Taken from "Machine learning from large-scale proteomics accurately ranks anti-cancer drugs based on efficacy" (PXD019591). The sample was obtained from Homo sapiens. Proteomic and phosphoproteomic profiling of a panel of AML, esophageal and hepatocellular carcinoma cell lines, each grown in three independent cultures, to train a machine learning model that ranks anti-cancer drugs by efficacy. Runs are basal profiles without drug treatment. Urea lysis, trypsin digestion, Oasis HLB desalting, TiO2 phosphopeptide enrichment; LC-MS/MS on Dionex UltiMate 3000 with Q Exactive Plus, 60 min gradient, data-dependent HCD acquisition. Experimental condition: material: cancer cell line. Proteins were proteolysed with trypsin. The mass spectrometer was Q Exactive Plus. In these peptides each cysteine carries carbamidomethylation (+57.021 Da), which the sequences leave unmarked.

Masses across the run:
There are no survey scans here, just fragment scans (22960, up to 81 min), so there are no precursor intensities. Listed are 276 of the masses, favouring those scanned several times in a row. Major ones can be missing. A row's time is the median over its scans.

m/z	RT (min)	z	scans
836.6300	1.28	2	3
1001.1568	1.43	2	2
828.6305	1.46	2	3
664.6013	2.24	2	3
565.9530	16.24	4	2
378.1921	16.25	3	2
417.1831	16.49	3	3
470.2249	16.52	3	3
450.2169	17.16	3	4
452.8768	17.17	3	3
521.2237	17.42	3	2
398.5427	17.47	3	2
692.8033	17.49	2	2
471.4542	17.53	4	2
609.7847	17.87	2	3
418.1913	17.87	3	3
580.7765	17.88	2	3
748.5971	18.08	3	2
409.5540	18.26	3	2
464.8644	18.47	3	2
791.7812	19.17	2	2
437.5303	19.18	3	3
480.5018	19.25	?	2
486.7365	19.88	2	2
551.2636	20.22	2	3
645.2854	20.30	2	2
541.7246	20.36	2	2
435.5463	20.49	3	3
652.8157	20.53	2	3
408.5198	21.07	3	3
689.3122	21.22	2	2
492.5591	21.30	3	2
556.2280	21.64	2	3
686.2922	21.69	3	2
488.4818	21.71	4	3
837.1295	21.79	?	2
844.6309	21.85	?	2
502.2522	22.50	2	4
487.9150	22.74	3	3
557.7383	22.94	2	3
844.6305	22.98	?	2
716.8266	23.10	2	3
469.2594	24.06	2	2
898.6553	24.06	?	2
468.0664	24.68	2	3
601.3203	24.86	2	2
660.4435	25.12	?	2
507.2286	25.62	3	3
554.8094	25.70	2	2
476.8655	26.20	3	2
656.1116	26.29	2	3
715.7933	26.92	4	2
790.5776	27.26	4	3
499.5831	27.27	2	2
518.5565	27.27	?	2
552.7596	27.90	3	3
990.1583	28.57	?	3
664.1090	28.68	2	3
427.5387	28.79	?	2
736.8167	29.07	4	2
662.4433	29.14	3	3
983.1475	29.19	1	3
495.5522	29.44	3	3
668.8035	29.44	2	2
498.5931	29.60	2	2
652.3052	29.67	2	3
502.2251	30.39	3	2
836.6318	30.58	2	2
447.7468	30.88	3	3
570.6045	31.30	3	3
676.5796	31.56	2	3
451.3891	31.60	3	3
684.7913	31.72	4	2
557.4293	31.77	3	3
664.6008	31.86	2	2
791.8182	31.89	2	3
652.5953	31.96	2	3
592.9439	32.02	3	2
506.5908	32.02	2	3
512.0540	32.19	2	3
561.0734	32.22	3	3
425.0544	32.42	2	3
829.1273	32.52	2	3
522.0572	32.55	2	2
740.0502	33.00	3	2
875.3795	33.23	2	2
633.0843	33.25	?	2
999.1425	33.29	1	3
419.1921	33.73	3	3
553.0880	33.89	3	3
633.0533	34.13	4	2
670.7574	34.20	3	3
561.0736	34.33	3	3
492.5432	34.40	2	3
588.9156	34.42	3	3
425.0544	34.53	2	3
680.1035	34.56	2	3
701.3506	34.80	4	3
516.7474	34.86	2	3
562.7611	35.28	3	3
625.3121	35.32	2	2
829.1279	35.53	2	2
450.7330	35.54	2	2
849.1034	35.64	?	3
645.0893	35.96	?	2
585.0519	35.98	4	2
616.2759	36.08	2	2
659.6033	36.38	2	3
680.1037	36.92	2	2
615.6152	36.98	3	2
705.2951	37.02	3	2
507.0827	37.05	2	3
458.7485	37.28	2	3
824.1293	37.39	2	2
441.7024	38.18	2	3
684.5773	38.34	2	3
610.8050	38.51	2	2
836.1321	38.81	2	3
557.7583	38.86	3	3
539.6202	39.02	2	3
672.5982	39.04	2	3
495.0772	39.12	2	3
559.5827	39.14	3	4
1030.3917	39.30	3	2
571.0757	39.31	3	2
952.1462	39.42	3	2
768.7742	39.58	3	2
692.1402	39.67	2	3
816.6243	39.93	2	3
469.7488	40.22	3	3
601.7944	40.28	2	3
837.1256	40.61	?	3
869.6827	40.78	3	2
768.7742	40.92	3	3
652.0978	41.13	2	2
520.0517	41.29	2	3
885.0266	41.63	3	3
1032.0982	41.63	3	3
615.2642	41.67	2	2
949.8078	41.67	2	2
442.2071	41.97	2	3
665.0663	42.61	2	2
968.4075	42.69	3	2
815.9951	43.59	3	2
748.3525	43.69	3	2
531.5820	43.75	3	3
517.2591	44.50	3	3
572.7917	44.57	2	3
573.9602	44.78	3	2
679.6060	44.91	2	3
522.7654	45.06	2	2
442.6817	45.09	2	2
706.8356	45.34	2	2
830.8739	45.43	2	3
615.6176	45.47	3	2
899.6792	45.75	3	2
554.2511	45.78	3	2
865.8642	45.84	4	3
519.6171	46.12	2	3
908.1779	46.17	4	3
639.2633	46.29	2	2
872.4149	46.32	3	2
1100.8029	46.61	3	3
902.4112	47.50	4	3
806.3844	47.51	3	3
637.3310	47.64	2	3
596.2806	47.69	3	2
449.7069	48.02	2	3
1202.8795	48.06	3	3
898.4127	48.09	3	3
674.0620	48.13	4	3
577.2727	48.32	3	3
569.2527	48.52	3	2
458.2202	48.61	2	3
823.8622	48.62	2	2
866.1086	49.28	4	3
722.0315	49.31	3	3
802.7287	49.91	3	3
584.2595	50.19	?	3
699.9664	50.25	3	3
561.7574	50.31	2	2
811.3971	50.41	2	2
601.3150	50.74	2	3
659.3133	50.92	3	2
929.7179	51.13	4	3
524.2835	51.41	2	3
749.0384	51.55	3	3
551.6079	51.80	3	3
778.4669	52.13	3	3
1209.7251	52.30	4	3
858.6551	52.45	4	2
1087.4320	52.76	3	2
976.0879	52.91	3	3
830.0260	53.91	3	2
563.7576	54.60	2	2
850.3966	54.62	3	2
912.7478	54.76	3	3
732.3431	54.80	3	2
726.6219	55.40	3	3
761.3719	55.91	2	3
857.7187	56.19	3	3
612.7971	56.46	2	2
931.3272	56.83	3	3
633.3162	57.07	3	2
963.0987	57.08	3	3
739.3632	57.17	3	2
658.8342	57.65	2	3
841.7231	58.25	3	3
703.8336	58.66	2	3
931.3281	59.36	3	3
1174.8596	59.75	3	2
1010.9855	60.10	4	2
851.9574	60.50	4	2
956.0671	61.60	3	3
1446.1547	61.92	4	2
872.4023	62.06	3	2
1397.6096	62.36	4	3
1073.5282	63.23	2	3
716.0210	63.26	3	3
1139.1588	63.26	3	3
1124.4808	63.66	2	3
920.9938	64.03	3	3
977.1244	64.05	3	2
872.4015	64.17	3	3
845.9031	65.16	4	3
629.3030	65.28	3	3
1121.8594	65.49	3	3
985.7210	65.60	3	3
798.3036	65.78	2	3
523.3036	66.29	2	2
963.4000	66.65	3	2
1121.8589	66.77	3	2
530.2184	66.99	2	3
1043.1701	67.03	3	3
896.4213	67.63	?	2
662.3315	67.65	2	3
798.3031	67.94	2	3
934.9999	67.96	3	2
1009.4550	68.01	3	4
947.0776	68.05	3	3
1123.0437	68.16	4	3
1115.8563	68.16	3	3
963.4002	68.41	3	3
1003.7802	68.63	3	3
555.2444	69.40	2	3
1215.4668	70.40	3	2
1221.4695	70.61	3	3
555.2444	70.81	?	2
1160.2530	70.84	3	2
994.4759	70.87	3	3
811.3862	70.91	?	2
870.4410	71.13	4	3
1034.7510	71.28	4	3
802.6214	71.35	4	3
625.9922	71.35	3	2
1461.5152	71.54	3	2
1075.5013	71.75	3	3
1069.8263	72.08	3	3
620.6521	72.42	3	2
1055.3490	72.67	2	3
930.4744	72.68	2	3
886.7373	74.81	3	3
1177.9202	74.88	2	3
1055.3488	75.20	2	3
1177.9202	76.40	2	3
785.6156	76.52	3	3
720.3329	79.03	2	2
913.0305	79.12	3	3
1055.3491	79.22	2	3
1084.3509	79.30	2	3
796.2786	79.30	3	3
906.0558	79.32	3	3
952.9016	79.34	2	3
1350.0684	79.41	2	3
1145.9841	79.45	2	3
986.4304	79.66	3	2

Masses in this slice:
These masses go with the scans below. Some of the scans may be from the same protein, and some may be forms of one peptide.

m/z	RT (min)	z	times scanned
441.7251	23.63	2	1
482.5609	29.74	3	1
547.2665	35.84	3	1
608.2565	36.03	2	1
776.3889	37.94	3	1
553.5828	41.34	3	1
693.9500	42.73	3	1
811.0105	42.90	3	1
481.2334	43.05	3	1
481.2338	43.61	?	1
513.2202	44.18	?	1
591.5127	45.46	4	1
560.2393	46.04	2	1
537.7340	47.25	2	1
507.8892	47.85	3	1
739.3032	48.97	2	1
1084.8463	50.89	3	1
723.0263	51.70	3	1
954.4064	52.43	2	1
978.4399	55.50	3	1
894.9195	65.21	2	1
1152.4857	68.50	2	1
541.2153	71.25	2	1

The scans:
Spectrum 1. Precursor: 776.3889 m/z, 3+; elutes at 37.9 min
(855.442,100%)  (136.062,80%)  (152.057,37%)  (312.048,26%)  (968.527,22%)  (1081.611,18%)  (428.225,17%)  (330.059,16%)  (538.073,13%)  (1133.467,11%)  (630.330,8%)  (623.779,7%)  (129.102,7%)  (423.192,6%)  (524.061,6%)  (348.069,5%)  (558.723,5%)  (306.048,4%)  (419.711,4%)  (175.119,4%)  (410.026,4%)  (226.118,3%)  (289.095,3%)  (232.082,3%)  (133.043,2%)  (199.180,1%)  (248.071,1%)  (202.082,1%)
Rank 1: KNTNDANSCQIIIPQNQVNR
Estimated confidence: highly likely, 90%
Source protein: Rab GDP dissociation inhibitor beta (GDI2, P50395) (or a close relative)
Peak annotations: y7 855.442, y8 968.527, y9 1081.611, y7++ 428.225, b10 1133.467, y5 630.330, b11++ 623.779, b8++ 423.192, b10-NH3++ 558.723, y7-NH3++ 419.711, y1 175.119, b2-NH3 226.118, int CQ 289.095, imm(C(cam)) 133.043, int SC 248.071, int NS 202.082

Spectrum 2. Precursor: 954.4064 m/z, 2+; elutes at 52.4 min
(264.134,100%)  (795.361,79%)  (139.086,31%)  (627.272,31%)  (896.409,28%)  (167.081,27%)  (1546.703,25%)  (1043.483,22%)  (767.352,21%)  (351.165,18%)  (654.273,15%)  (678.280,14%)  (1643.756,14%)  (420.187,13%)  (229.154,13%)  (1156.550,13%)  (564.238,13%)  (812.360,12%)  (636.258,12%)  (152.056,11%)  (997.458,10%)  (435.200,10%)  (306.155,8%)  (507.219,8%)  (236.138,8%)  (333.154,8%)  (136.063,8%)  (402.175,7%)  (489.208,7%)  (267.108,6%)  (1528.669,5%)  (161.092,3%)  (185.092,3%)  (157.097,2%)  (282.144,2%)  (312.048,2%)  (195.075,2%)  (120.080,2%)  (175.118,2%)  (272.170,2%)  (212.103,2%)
Rank 1: S(+79.97)PPSSSEIFTPAHEENV
Estimated confidence: more likely than not, 75%
Alternative assignments: SPPS(+79.97)SSEIFTPAHEENV - less likely, 15%; SPPSS(+79.97)SEIFTPAHEENV - less likely, 5%
The doubt is over which residue is modified.
Source protein: Mapk-regulated corepressor-interacting protein 1 (MCRIP1, C9JLW8)
Peak annotations, taking the likeliest candidate: b3-H3PO4 264.134, y7 795.361, y5 627.272, y8 896.409, b2-H3PO4 167.081, y14 1546.703, y9 1043.483, b8-H3PO4 767.352, b4-H3PO4 351.165, b7-H3PO4 654.273, int PAHEEN 678.280, y15 1643.756, y10 1156.550, int PAHEE 564.238, int PAHE 435.200, int PAH 306.155, int HE 267.108, y14-H2O 1528.669, int PS 185.092, int PS-CO 157.097, int PPS 282.144, imm(F) 120.080

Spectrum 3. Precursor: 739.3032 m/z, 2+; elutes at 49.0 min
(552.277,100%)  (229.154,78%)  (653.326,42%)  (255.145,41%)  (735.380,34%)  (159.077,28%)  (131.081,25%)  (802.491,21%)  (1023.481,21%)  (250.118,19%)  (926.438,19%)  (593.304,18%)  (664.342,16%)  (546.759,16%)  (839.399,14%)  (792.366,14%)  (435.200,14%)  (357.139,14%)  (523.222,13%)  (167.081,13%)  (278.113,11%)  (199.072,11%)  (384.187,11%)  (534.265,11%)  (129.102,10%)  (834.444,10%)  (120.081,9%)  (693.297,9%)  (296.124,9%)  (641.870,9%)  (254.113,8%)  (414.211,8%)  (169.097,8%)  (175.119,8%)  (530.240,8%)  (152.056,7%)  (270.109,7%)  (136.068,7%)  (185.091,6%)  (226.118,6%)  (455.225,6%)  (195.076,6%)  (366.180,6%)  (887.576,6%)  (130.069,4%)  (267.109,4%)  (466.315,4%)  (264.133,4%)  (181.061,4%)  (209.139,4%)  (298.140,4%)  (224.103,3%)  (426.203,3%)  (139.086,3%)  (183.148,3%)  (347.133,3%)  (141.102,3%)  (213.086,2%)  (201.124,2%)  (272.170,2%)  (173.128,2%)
Rank 1: SAES(+79.97)PSWTPAEHV
Estimated confidence: almost certain, 99%
Source protein: Origin recognition complex subunit 1 (ORC1, Q13415)
Peak annotations: y5 552.277, y6 653.326, y2 255.145, b2 159.077, a2 131.081, y9 1023.481, y8 926.438, y10-H3PO4++ 546.759, y7 839.399, int PAEH 435.200, b4-H3PO4 357.139, int PS-H2O 167.081, y3 384.187, y5-H2O 534.265, int PA 169.097, b3-H2O 270.109, int PS 185.091, y4 455.225, y3-H2O 366.180, int EH 267.109, int PAE 298.140, int PA-CO 141.102

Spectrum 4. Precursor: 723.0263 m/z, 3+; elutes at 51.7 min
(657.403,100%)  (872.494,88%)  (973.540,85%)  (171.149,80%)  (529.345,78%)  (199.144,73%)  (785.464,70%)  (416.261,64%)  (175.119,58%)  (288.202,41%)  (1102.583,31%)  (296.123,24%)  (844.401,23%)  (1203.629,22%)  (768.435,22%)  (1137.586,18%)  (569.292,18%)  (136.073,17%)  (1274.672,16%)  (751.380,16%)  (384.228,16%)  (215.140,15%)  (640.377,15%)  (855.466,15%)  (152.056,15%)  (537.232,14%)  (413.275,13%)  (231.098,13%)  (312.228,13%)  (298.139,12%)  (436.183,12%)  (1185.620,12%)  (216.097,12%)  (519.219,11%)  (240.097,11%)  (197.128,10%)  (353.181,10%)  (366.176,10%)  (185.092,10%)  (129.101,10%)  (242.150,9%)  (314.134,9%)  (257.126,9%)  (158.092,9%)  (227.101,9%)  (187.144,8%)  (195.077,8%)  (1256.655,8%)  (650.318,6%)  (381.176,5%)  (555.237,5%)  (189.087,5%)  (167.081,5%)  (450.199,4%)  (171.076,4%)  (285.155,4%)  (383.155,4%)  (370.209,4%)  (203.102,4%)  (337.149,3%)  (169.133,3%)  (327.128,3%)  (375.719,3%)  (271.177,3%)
Rank 1: VVLTSS(+79.97)PEATETSQQLQLR
Estimated confidence: more likely than not, 80%
Alternative assignments: VVLTS(+79.97)SPEATETSQQLQLR - less likely, 15%
The doubt is over which residue is modified.
Source protein: NFATC2-interacting protein (NFATC2IP, Q8NCF5)
Peak annotations, taking the likeliest candidate: y5 657.403, y7 872.494, y8 973.540, a2 171.149, y4 529.345, b2 199.144, y6 785.464, y3 416.261, y1 175.119, y2 288.202, y9 1102.583, y10 1203.629, y6-NH3 768.435, y11 1274.672, int LT 215.140, y5-NH3 640.377, y7-NH3 855.466, b4 413.275, int TE 231.098, b3 312.228, int PEA 298.139, y10-H2O 1185.620, int SQ 216.097, int LT-H2O 197.128, int QL 242.150, int QQ 257.126, y1-NH3 158.092, int PE 227.101, int LT-CO 187.144, y11-H2O 1256.655, int TS 189.087, int TS-H2O 171.076, int QQL 370.209, int TE-CO 203.102, y2-NH3 271.177

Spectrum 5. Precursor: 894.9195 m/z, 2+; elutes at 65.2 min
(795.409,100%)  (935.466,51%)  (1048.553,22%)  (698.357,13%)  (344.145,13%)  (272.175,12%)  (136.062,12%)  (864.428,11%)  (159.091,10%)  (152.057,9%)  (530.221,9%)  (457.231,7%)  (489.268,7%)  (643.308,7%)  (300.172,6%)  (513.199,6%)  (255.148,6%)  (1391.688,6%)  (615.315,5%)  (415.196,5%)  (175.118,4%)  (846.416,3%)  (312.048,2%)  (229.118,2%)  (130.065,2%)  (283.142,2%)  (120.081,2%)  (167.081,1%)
Rank 1: WLDDLLAS(+79.97)PPPSGGGAR
Estimated confidence: almost certain, 99%
Source protein: 182 kDa tankyrase-1-binding protein (TNKS1BP1, Q9C0C2)
Peak annotations: y9 795.409, y11-H3PO4 935.466, y12-H3PO4 1048.553, y8 698.357, int LDD 344.145, a2 272.175, y10-H3PO4 864.428, imm(W) 159.091, b4 530.221, int LDDL 457.231, b5 643.308, b2 300.172, y15-H3PO4 1391.688, a5 615.315, b3 415.196, y1 175.118, int LD 229.118

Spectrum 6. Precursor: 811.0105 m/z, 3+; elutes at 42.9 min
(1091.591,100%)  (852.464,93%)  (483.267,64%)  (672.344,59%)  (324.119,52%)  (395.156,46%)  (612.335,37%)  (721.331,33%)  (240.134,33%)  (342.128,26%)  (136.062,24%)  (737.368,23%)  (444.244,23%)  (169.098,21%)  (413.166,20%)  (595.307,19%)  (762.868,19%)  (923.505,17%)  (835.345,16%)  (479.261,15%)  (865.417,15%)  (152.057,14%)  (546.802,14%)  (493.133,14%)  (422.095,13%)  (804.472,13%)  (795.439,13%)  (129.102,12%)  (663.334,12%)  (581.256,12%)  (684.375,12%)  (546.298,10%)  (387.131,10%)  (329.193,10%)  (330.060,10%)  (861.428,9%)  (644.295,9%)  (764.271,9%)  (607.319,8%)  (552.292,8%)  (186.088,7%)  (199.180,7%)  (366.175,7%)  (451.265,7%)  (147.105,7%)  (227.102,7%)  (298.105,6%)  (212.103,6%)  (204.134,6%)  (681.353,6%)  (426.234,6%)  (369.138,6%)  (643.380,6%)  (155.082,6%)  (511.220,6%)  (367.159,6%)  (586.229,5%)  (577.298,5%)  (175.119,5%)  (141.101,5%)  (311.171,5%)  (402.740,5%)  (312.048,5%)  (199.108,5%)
Rank 1: AGGMSAECPEPGPGGLQGQS(+79.97)PGPGR
Estimated confidence: highly likely, 90%
Source protein: Protein spinster homolog 3 (SPNS3, Q6ZMD2)
Peak annotations: y5 483.267, y15-H3PO4++ 672.344, y15++ 721.331, y8-H3PO4 737.368, y13-H3PO4++ 595.307, y8 835.345, int PGPGGL 479.261, int ECP 387.131, y3 329.193, y13++ 644.295, b8 764.271, y6-H3PO4 552.292, b3 186.088, int PGPGG 366.175, int GPG 212.103, b7-H2O 586.229, y1 175.119

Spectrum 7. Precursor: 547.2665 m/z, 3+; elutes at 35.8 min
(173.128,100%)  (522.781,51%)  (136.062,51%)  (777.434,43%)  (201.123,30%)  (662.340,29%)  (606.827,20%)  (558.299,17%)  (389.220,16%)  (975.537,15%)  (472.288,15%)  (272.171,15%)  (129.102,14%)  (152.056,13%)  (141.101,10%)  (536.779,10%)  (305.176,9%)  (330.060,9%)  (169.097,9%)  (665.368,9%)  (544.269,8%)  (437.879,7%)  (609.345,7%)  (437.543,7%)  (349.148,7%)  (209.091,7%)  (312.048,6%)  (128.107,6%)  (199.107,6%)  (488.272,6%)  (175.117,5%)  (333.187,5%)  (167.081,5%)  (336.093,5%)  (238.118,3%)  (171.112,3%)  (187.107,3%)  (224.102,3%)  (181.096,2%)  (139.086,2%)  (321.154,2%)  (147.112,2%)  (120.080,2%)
Rank 1: TVEPAS(+79.97)PTPAHSLPR
Estimated confidence: almost certain, 99%
Source protein: Sphingosine kinase 2 (SPHK2, Q9NRA0)
Peak annotations: a2 173.128, y10-H3PO4++ 522.781, y7 777.434, b2 201.123, y12-H3PO4++ 606.827, y11-H3PO4++ 558.299, y7++ 389.220, y9 975.537, y4 472.288, y2 272.171, int PA-CO 141.101, y5++ 305.176, int PA 169.097, y12+++ iso1 437.879, y5 609.345, y12+++ 437.543, int PT 199.107, y9++ 488.272, y1 175.117, int PAS(+79.97) 336.093, int PT-CO 171.112, int PT-H2O 181.096

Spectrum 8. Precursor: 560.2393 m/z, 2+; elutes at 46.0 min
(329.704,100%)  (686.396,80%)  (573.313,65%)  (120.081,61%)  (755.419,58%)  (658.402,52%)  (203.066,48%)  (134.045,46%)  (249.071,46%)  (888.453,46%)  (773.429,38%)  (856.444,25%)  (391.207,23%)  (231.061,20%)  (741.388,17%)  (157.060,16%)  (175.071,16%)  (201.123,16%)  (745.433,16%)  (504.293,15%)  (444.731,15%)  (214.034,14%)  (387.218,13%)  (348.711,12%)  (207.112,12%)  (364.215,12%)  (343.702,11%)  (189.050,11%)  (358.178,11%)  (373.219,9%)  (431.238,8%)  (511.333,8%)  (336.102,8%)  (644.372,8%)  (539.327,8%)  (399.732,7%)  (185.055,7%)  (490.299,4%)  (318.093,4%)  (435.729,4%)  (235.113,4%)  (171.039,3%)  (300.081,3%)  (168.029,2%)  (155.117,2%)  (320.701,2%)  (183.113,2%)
Rank 1: FSRLS(+79.97)ISDD
Estimated confidence: almost certain, 99%
Source protein: mRNA decay activator protein ZFP36L2 (ZFP36L2, P47974) (or a close relative)
Peak annotations: b6-H3PO4 686.396, b5-H3PO4 573.313, imm(F) 120.081, int SD 203.066, y1 134.045, y2 249.071, b8-H3PO4 888.453, b7-H3PO4 773.429, b3 391.207, y2-H2O 231.061, int SD-CO 175.071, int IS 201.123, b4 504.293, b8-H3PO4++ 444.731, b7-H3PO4++ 387.218, a2 207.112, b6-H3PO4++ 343.702, y3 336.102, int SD-H2O 185.055, y3-H2O 318.093, int IS-H2O 183.113

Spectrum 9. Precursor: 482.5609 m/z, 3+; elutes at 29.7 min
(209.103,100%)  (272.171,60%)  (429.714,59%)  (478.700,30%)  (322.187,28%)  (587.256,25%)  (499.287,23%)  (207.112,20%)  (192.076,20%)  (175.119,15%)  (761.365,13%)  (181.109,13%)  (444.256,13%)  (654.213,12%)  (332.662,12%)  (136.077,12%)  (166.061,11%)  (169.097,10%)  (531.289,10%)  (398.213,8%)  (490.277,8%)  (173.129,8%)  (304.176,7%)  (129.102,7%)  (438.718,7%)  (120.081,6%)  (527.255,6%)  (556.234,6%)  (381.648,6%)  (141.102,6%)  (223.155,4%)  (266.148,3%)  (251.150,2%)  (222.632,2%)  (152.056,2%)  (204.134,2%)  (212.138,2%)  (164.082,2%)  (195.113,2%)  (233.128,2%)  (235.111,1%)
Rank 1: AHIPAPPHEGS(+79.97)PR
Estimated confidence: almost certain, 99%
Source protein: Zinc finger protein with KRAB and SCAN domains 1 (ZKSCAN1, P17029)
Peak annotations: b2 209.103, y2 272.171, y8-H3PO4++ 429.714, y8++ 478.700, b3 322.187, y1 175.119, y7-H3PO4 761.365, a2 181.109, y6-H3PO4++ 332.662, int PA 169.097, y4-H3PO4 398.213, b5 490.277, b3-H2O 304.176, y5-H3PO4 527.255, y6++ 381.648, int PA-CO 141.102, int HI-CO 223.155, int PAP 266.148, int HI 251.150, int PP 195.113

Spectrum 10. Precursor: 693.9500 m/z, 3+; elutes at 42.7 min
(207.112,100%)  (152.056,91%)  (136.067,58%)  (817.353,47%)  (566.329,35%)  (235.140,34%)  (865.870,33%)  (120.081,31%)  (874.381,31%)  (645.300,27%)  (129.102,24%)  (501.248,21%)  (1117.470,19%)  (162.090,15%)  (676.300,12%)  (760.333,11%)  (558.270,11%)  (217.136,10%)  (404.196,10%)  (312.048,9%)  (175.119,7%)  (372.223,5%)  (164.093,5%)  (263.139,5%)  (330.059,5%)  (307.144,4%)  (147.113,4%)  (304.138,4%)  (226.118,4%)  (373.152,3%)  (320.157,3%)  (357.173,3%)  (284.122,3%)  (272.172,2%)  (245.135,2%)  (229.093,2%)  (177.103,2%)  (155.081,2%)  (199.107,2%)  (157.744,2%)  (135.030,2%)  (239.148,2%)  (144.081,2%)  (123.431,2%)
Rank 1: SFNGGVS(+79.97)PHNWGDSGPPCK
Estimated confidence: highly likely, 95%
Source protein: Death domain-associated protein 6 (DAXX, Q9UER7)
Peak annotations: a2 207.112, y8 817.353, imm(F) 120.081, y17-H3PO4++ 874.381, y6 645.300, y1-H2O 129.102, y4 501.248, y10 1117.470, y12++ 676.300, y7 760.333, y5 558.270, y3 404.196, y2 307.144, y1 147.113, int NGG 229.093, int GP 155.081

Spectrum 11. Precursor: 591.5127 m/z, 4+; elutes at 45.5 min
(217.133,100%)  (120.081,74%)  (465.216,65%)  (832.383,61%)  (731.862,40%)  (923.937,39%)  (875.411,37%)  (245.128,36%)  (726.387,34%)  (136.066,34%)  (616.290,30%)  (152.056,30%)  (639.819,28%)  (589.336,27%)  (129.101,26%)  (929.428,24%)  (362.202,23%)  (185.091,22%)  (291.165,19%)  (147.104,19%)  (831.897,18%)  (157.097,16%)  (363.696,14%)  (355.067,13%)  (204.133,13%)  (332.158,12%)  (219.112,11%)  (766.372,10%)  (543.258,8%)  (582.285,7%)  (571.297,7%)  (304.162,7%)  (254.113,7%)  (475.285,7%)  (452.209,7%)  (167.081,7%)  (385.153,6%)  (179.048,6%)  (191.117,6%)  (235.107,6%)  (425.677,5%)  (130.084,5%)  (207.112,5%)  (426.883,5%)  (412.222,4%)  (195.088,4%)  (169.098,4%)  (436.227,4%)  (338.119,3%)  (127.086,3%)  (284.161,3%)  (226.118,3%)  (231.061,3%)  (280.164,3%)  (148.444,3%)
Rank 1: PFSSPSMS(+79.97)PSHGMNIHNLASGK
Estimated confidence: almost certain, 98%
Source protein: Ran-binding protein 9 (RANBP9, Q96S59)
Peak annotations: a2 217.133, imm(F) 120.081, y14++ 731.862, y18-H3PO4++ 923.937, y17-H3PO4++ 875.411, b2 245.128, y7 726.387, y12++ 639.819, y1-H2O 129.101, y4 362.202, int SP 185.091, y3 291.165, y16-H3PO4++ 831.897, int SP-CO 157.097, y7++ 363.696, y2 204.133, b3 332.158, y15-H3PO4++ 766.372, a3 304.162, y5 475.285, int SP-H2O 167.081, int FS 235.107, y1-NH3 130.084, int FS-CO 207.112, y12+++ 426.883, int HG 195.088, int HNLA 436.227

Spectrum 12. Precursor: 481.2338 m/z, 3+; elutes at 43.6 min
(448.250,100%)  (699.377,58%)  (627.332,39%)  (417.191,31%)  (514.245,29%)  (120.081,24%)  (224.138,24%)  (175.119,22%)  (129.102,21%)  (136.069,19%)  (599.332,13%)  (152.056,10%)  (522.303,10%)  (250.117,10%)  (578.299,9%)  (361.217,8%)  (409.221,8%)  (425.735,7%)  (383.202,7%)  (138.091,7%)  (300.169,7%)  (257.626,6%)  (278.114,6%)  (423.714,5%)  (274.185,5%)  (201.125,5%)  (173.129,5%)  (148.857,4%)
Rank 1: MREPLSS(+79.97)ISSVR
Estimated confidence: more likely than not, 65%
Alternative assignments: MREPLS(+79.97)SISSVR - less likely, 30%
The doubt is over which residue is modified.
Source protein: Sphingosine 1-phosphate receptor 4 (S1PR4, O95977)
Peak annotations, taking the likeliest candidate: y4 448.250, b5 627.332, b3 417.191, b4 514.245, y1 175.119, a5 599.332, y3 361.217, int REP 383.202, b4++ 257.626, y2 274.185, int LS 201.125, int LS-CO 173.129

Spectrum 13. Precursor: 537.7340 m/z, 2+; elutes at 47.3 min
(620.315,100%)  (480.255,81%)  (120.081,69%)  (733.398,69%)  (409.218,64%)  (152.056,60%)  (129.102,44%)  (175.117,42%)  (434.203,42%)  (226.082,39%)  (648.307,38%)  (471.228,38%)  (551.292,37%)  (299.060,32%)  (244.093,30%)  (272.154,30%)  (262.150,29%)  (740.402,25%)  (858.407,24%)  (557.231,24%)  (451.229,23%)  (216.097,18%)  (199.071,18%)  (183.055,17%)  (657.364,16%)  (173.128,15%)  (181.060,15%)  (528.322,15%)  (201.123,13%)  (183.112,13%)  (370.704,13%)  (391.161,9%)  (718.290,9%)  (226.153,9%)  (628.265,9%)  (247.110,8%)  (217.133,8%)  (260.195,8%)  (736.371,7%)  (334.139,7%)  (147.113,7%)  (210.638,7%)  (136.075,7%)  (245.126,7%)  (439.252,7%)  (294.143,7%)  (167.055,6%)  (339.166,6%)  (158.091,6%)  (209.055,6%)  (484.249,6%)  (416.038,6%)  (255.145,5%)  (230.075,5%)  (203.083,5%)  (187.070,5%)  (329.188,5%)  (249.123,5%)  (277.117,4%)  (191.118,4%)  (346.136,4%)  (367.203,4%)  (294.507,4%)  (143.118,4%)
Rank 1: ENLS(+79.97)AAFSR
Estimated confidence: almost certain, 99%
Source protein: Isoform 2 of Eukaryotic peptide chain release factor GTP-binding subunit ERF3A (GSPT1, P15170-2) (or a close relative)
Peak annotations: y6-H3PO4 620.315, y4 480.255, imm(F) 120.081, y7-H3PO4 733.398, y3 409.218, y1 175.117, b2-H2O 226.082, y5 551.292, b2 244.093, y2 262.150, a2 216.097, y6 718.290, y2-NH3 245.126, b3-H2O 339.166, y1-NH3 158.091, y7-H3PO4++ 367.203

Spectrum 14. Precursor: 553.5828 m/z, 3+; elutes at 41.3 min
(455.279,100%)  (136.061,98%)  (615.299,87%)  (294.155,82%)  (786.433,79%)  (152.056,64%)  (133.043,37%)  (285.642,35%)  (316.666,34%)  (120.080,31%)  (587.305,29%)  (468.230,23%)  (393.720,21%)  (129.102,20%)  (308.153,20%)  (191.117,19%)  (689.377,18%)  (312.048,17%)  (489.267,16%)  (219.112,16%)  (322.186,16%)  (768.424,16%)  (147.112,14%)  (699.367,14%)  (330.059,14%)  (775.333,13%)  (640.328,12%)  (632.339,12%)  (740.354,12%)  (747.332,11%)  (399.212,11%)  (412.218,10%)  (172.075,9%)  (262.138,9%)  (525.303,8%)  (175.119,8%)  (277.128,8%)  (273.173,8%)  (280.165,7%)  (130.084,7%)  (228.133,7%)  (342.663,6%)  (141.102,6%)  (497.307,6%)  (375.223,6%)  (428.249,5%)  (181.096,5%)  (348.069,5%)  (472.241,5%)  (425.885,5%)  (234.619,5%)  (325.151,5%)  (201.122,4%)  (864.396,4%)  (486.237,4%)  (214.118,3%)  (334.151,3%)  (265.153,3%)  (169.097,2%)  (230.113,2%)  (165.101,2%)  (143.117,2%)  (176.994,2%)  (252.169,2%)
Rank 1: RNQS(+79.97)FCPTVNLDK
Estimated confidence: almost certain, 99%
Source protein: Large ribosomal subunit protein uL15 (RPL27A, P46776)
Peak annotations: b5-H3PO4 615.299, y7 786.433, imm(C(cam)) 133.043, imm(F) 120.080, b4-H3PO4 468.230, y7++ 393.720, y1-H2O 129.102, b5-H3PO4++ 308.153, y6 689.377, y4 489.267, y7-H2O 768.424, y1 147.112, b6-H3PO4 775.333, int PTVNLD 640.328, b3 399.212, int PTVN 412.218, y2 262.138, int PTVNL 525.303, y1-NH3 130.084, y3 375.223, int TVNL 428.249, y4-NH3 472.241, b4-H3PO4++ 234.619

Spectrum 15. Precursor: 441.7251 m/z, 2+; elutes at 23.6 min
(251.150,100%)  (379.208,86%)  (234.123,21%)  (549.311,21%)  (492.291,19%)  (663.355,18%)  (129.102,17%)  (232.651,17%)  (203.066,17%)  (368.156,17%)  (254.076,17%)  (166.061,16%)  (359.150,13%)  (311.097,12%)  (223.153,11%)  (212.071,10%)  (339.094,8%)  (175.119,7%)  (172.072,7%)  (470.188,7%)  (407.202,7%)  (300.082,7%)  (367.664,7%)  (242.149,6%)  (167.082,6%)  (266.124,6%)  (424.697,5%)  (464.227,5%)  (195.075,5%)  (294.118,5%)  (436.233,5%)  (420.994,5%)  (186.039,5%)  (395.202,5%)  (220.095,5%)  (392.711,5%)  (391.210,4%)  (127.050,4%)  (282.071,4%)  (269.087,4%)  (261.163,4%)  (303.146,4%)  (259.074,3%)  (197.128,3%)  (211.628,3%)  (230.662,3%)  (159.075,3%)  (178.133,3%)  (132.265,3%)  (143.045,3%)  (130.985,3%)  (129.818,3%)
Rank 1: LHQLGNNS
Estimated confidence: highly likely, 95%
Source protein: E3 ubiquitin-protein transferase MAEA (MAEA, Q7L5Y9)
Peak annotations: b2 251.150, b3 379.208, b5 549.311, b4 492.291, b6 663.355, y2-NH3 203.066, a2 223.153, int GN 172.072, int QL 242.149, int HQ 266.124, y2 220.095

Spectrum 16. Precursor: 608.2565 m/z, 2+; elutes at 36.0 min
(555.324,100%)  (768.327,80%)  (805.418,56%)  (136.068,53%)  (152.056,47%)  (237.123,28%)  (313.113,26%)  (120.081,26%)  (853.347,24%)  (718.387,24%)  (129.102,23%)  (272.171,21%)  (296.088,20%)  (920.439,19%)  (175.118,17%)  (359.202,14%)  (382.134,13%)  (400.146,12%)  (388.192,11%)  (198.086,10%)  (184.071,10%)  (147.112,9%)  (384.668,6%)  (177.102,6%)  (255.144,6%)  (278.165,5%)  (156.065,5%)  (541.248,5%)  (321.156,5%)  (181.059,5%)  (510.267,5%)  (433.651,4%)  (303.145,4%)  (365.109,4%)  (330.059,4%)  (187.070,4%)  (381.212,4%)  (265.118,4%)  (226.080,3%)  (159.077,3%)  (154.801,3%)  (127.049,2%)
Rank 1: S(+79.97)QDSYPVSPR
Estimated confidence: almost certain, 99%
Source protein: Ran-binding protein 9 (RANBP9, Q96S59)
Peak annotations: y5 555.324, y7 805.418, b3-H3PO4 313.113, y6 718.387, y2 272.171, y8 920.439, y1 175.118, y3 359.202, b4-H3PO4 400.146, b2-H3PO4 198.086, y2-NH3 255.144, y5++ 278.165, int PVSP 381.212

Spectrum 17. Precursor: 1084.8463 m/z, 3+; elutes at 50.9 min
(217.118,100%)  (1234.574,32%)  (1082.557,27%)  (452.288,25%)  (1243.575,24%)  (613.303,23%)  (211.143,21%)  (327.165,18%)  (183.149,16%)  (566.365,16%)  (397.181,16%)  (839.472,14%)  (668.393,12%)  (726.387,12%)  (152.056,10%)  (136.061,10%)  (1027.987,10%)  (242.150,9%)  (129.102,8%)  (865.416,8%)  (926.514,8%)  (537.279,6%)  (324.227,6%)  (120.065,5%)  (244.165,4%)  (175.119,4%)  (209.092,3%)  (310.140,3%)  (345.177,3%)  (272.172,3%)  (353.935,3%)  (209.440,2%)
Rank 1: RGAAAADLLSSSPESQHGGTQS(+79.97)PGGGQPLLQPT
Estimated confidence: less likely, 35%
Alternative assignments: RGAAAADLLSSS(+79.97)PESQHGGTQSPGGGQPLLQPT - less likely, 35%; RGAAAADLLSS(+79.97)SPESQHGGTQSPGGGQPLLQPT - less likely, 5%
The doubt is over which residue is modified.
Source protein: Tyrosine-protein phosphatase non-receptor type 23 (PTPN23, Q9H3S7), if the peptide is right
Peak annotations, taking the likeliest candidate: y2 217.118, b12-H2O 1082.557, int QPLL 452.288, b7 613.303, int PL 211.143, y3-H2O 327.165, int PL-CO 183.149, int PGGGQ 397.181, b9 839.472, y6 668.393, b8 726.387, y21-H3PO4++ 1027.987, int LQ 242.150, b10 926.514, int PLL 324.227, y1 120.065, y3 345.177

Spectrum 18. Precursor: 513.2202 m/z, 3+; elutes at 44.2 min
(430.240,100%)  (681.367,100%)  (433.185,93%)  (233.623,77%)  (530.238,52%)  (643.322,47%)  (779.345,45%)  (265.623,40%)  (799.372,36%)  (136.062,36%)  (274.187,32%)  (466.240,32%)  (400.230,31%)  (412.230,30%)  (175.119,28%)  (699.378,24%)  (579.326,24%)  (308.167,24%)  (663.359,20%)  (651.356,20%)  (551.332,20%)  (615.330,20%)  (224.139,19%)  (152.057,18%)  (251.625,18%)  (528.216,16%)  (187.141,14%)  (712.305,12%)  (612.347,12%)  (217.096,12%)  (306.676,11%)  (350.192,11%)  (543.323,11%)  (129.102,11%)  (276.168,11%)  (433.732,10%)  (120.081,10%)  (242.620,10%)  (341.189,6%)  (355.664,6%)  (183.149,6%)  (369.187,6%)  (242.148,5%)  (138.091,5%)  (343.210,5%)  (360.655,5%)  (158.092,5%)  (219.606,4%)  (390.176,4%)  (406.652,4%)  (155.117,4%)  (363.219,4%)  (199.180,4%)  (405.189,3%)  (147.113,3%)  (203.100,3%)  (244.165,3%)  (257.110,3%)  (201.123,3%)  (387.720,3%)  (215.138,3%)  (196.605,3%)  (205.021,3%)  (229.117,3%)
Rank 1: M(+15.99)REPLSS(+79.97)ISS(+79.97)VR
Estimated confidence: more likely than not, 70%
Alternative assignments: M(+15.99)REPLS(+79.97)SISS(+79.97)VR - less likely, 20%; M(+15.99)REPLSS(+79.97)IS(+79.97)SVR - less likely, 5%
The doubt is over which residue is modified.
Source protein: Sphingosine 1-phosphate receptor 4 (S1PR4, O95977)
Peak annotations, taking the likeliest candidate: y4-H3PO4 430.240, b3 433.185, b4 530.238, b5 643.322, b4++ 265.623, b7-H3PO4 799.372, y2 274.187, b4-CH4SO 466.240, y1 175.119, b5-CH4SO 579.326, a5 615.330, y4 528.216, b3++ 217.096, y5-H3PO4 543.323, y6-H3PO4++ 355.664, b3-CH4SO 369.187, y3-H3PO4 343.210, y1-NH3 158.092, a3 405.189, b4-NH3++ 257.110

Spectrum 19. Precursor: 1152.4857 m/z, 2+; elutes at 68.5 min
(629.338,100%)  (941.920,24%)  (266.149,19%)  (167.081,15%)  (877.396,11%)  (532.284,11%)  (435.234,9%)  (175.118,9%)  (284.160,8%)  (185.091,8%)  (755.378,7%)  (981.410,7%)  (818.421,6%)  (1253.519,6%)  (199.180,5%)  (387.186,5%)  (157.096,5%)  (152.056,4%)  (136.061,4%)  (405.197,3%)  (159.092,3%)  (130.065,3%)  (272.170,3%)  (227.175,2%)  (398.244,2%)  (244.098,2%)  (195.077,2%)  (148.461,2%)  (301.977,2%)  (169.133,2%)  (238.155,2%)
Rank 1: LLPS(+79.97)VWSESEDGAGS(+79.97)PPPYR
Estimated confidence: about even, 45%
Alternative assignments: LLPSVWS(+79.97)ESEDGAGS(+79.97)PPPYR - less likely, 25%; LLPSVWSES(+79.97)EDGAGS(+79.97)PPPYR - less likely, 20%
The doubt is over which residue is modified.
Source protein: Methyl-CpG-binding domain protein 1 (MBD1, Q9UIS9)
Peak annotations, taking the likeliest candidate: y5 629.338, y4 532.284, y3 435.234, y1 175.118, y7-H3PO4 755.378, y9 981.410, a2 199.180, imm(W) 159.092, b2 227.175

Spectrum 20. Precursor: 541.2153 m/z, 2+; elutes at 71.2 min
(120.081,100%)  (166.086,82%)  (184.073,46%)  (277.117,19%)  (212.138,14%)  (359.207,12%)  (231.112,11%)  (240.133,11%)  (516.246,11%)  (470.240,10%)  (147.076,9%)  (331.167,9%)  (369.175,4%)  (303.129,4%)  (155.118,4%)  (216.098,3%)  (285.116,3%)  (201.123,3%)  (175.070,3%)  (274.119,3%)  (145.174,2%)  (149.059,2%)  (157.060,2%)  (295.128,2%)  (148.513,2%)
Rank 1: SSQFGS(+79.97)LEF
Estimated confidence: almost certain, 98%
Source protein: Anaphase-promoting complex subunit CDC26 (CDC26, Q8NHZ8)
Peak annotations: imm(F) 120.081, y1 166.086, y2-H2O 277.117, a2 147.076, b3 303.129, int SQ 216.098, b3-H2O 285.116, b2 175.070, b2-H2O 157.060, y2 295.128

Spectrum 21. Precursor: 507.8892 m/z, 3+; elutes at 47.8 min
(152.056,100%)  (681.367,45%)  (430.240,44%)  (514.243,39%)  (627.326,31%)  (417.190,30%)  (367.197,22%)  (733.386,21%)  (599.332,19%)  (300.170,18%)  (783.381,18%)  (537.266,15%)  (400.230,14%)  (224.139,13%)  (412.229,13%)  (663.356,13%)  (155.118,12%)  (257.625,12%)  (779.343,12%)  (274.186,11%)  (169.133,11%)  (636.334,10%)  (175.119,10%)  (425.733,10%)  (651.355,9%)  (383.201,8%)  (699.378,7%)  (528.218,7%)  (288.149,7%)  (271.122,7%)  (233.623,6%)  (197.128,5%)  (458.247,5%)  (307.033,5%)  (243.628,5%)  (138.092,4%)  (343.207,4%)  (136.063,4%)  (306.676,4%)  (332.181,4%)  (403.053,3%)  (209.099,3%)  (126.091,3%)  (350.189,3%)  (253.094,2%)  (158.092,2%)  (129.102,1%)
Rank 1: MREPLS(+79.97)SISS(+79.97)VR
Estimated confidence: about even, 50%
Alternative assignments: MREPLSS(+79.97)ISS(+79.97)VR - less likely, 35%; MREPLS(+79.97)SIS(+79.97)SVR - less likely, 5%
The doubt is over which residue is modified.
Source protein: Sphingosine 1-phosphate receptor 4 (S1PR4, O95977)
Peak annotations, taking the likeliest candidate: y4-H3PO4 430.240, b4 514.243, b5 627.326, b3 417.190, a5 599.332, b7-H3PO4 783.381, b4++ 257.625, y2 274.186, y1 175.119, int REP 383.201, y4 528.218, b2 288.149, b2-NH3 271.122, y3-H3PO4 343.207, b2-NH3++ 136.063, b3++ 209.099, y1-NH3 158.092

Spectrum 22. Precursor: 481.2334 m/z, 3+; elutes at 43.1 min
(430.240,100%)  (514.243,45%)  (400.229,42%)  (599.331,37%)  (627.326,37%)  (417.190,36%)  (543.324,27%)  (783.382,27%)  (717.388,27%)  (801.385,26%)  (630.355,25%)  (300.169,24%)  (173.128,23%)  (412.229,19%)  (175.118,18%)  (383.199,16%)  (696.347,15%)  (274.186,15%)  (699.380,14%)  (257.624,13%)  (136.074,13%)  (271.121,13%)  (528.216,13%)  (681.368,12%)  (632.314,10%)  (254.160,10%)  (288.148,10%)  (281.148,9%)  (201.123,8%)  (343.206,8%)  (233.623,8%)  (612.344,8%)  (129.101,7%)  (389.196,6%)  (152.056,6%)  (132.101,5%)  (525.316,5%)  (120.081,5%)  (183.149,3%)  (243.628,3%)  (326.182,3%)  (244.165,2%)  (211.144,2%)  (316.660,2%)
Rank 1: MREPLSSISS(+79.97)VR
Estimated confidence: highly likely, 95%
Alternative assignments: MREPLSSIS(+79.97)SVR - less likely, 5%
The doubt is over which residue is modified.
Source protein: Sphingosine 1-phosphate receptor 4 (S1PR4, O95977)
Peak annotations, taking the likeliest candidate: y4-H3PO4 430.240, b4 514.243, a5 599.331, b5 627.326, b3 417.190, y5-H3PO4 543.324, b7-H2O 783.382, y7-H3PO4 717.388, b7 801.385, y6-H3PO4 630.355, int LS-CO 173.128, y1 175.118, int REP 383.199, b6-H2O 696.347, y2 274.186, b4++ 257.624, b2-NH3 271.121, y4 528.216, b2 288.148, int LS 201.123, y3-H3PO4 343.206, a3 389.196, int PL-CO 183.149, int PL 211.144

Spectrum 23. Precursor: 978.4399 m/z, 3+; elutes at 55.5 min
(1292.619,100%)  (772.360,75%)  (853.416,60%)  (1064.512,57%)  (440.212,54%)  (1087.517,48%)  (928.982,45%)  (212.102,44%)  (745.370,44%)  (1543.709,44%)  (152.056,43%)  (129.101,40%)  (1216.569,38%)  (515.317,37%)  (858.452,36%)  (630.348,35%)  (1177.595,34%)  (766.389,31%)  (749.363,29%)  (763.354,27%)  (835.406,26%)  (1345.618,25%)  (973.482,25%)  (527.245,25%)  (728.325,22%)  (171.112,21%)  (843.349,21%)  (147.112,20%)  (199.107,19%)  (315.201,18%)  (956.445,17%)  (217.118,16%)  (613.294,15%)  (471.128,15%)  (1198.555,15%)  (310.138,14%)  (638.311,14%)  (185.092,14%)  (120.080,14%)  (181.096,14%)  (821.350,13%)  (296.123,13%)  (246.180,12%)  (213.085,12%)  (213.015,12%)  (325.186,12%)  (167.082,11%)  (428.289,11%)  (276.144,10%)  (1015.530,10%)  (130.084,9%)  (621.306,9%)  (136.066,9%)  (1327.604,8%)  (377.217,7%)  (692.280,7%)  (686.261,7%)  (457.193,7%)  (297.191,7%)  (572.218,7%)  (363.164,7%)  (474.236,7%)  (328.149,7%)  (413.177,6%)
Rank 1: KFTNFQSPNIDPTEENDLDDSLS(+79.97)VK
Estimated confidence: almost certain, 98%
Source protein: Aftiphilin (AFTPH, Q6ULP2)
Peak annotations: b11 1292.619, y14-H3PO4++ 772.360, b7 853.416, b9 1064.512, int PNID 440.212, y10-H3PO4 1087.517, int PN 212.102, y7-H3PO4 745.370, y14-H3PO4 1543.709, y1-H2O 129.101, y11-H3PO4 1216.569, y5-H3PO4 515.317, y8-H3PO4 858.452, y6-H3PO4 630.348, b10 1177.595, b6 766.389, b6-NH3 749.363, b7-H2O 835.406, y12-H3PO4 1345.618, y9-H3PO4 973.482, y6 728.325, int PT-CO 171.112, y7 843.349, y1 147.112, int PT 199.107, y3-H3PO4 315.201, y8 956.445, y5 613.294, int PTE-H2O 310.138, b11-NH3++ 638.311, int SP 185.092, imm(F) 120.080, int PT-H2O 181.096, y14++ 821.350, y2 246.180, int DP 213.085, int PNI 325.186, int SP-H2O 167.082, y4-H3PO4 428.289, y1-NH3 130.084, b5-NH3 621.306, b3 377.217, int PTEEND 686.261, int PTEE 457.193, int FTN 363.164, b4-NH3 474.236, int PTE 328.149, y3 413.177

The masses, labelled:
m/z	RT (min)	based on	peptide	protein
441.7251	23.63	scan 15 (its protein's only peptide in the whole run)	LHQLGNNS	MAEA (rests on one peptide)
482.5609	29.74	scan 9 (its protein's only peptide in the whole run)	AHIPAPPHEGS(+79.97)PR	ZKSCAN1 (rests on one peptide)
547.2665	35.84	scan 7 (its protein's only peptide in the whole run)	TVEPAS(+79.97)PTPAHSLPR	SPHK2 (rests on one peptide)
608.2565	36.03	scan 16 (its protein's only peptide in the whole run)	S(+79.97)QDSYPVSPR	RANBP9 (rests on one peptide)
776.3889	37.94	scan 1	KNTNDANSCQIIIPQNQVNR	GDI2 (or a close relative)
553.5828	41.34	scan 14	RNQS(+79.97)FCPTVNLDK	RPL27A
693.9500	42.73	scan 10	SFNGGVS(+79.97)PHNWGDSGPPCK	DAXX
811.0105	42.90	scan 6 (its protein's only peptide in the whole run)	AGGMSAECPEPGPGGLQGQS(+79.97)PGPGR	SPNS3 (rests on one peptide)
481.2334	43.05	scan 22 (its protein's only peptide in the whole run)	MREPLSSISS(+79.97)VR (site uncertain)	S1PR4 (rests on one peptide)
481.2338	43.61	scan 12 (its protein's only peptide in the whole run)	MREPLSS(+79.97)ISSVR (site uncertain)	S1PR4 (rests on one peptide)
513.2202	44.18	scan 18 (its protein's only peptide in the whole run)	M(+15.99)REPLSS(+79.97)ISS(+79.97)VR (site uncertain)	S1PR4 (rests on one peptide)
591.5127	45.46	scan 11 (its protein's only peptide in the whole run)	PFSSPSMS(+79.97)PSHGMNIHNLASGK	RANBP9 (rests on one peptide)
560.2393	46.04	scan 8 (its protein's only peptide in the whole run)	FSRLS(+79.97)ISDD	ZFP36L2 (or a close relative) (rests on one peptide)
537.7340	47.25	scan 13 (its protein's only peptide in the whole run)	ENLS(+79.97)AAFSR	GSPT1 (or a close relative) (rests on one peptide)
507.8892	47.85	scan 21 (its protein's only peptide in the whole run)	MREPLS(+79.97)SISS(+79.97)VR (site uncertain)	S1PR4 (rests on one peptide)
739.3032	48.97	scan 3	SAES(+79.97)PSWTPAEHV	ORC1
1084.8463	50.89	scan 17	RGAAAADLLSSSPESQHGGTQS(+79.97)PGGGQPLLQPT (only a guess)	PTPN23, if the peptide is right
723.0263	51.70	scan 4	VVLTSS(+79.97)PEATETSQQLQLR (site uncertain)	NFATC2IP
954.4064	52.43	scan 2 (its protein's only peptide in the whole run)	S(+79.97)PPSSSEIFTPAHEENV (site uncertain)	MCRIP1 (rests on one peptide)
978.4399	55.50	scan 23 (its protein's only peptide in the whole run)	KFTNFQSPNIDPTEENDLDDSLS(+79.97)VK	AFTPH (rests on one peptide)
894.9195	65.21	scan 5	WLDDLLAS(+79.97)PPPSGGGAR	TNKS1BP1
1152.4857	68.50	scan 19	LLPS(+79.97)VWSESEDGAGS(+79.97)PPPYR (site uncertain)	MBD1
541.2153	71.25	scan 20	SSQFGS(+79.97)LEF	CDC26

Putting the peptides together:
- Scans 11 and 16: 2 peptides of Ran-binding protein 9 (RANBP9, Q96S59). These scans cover residues 470-501 of its 729 residues.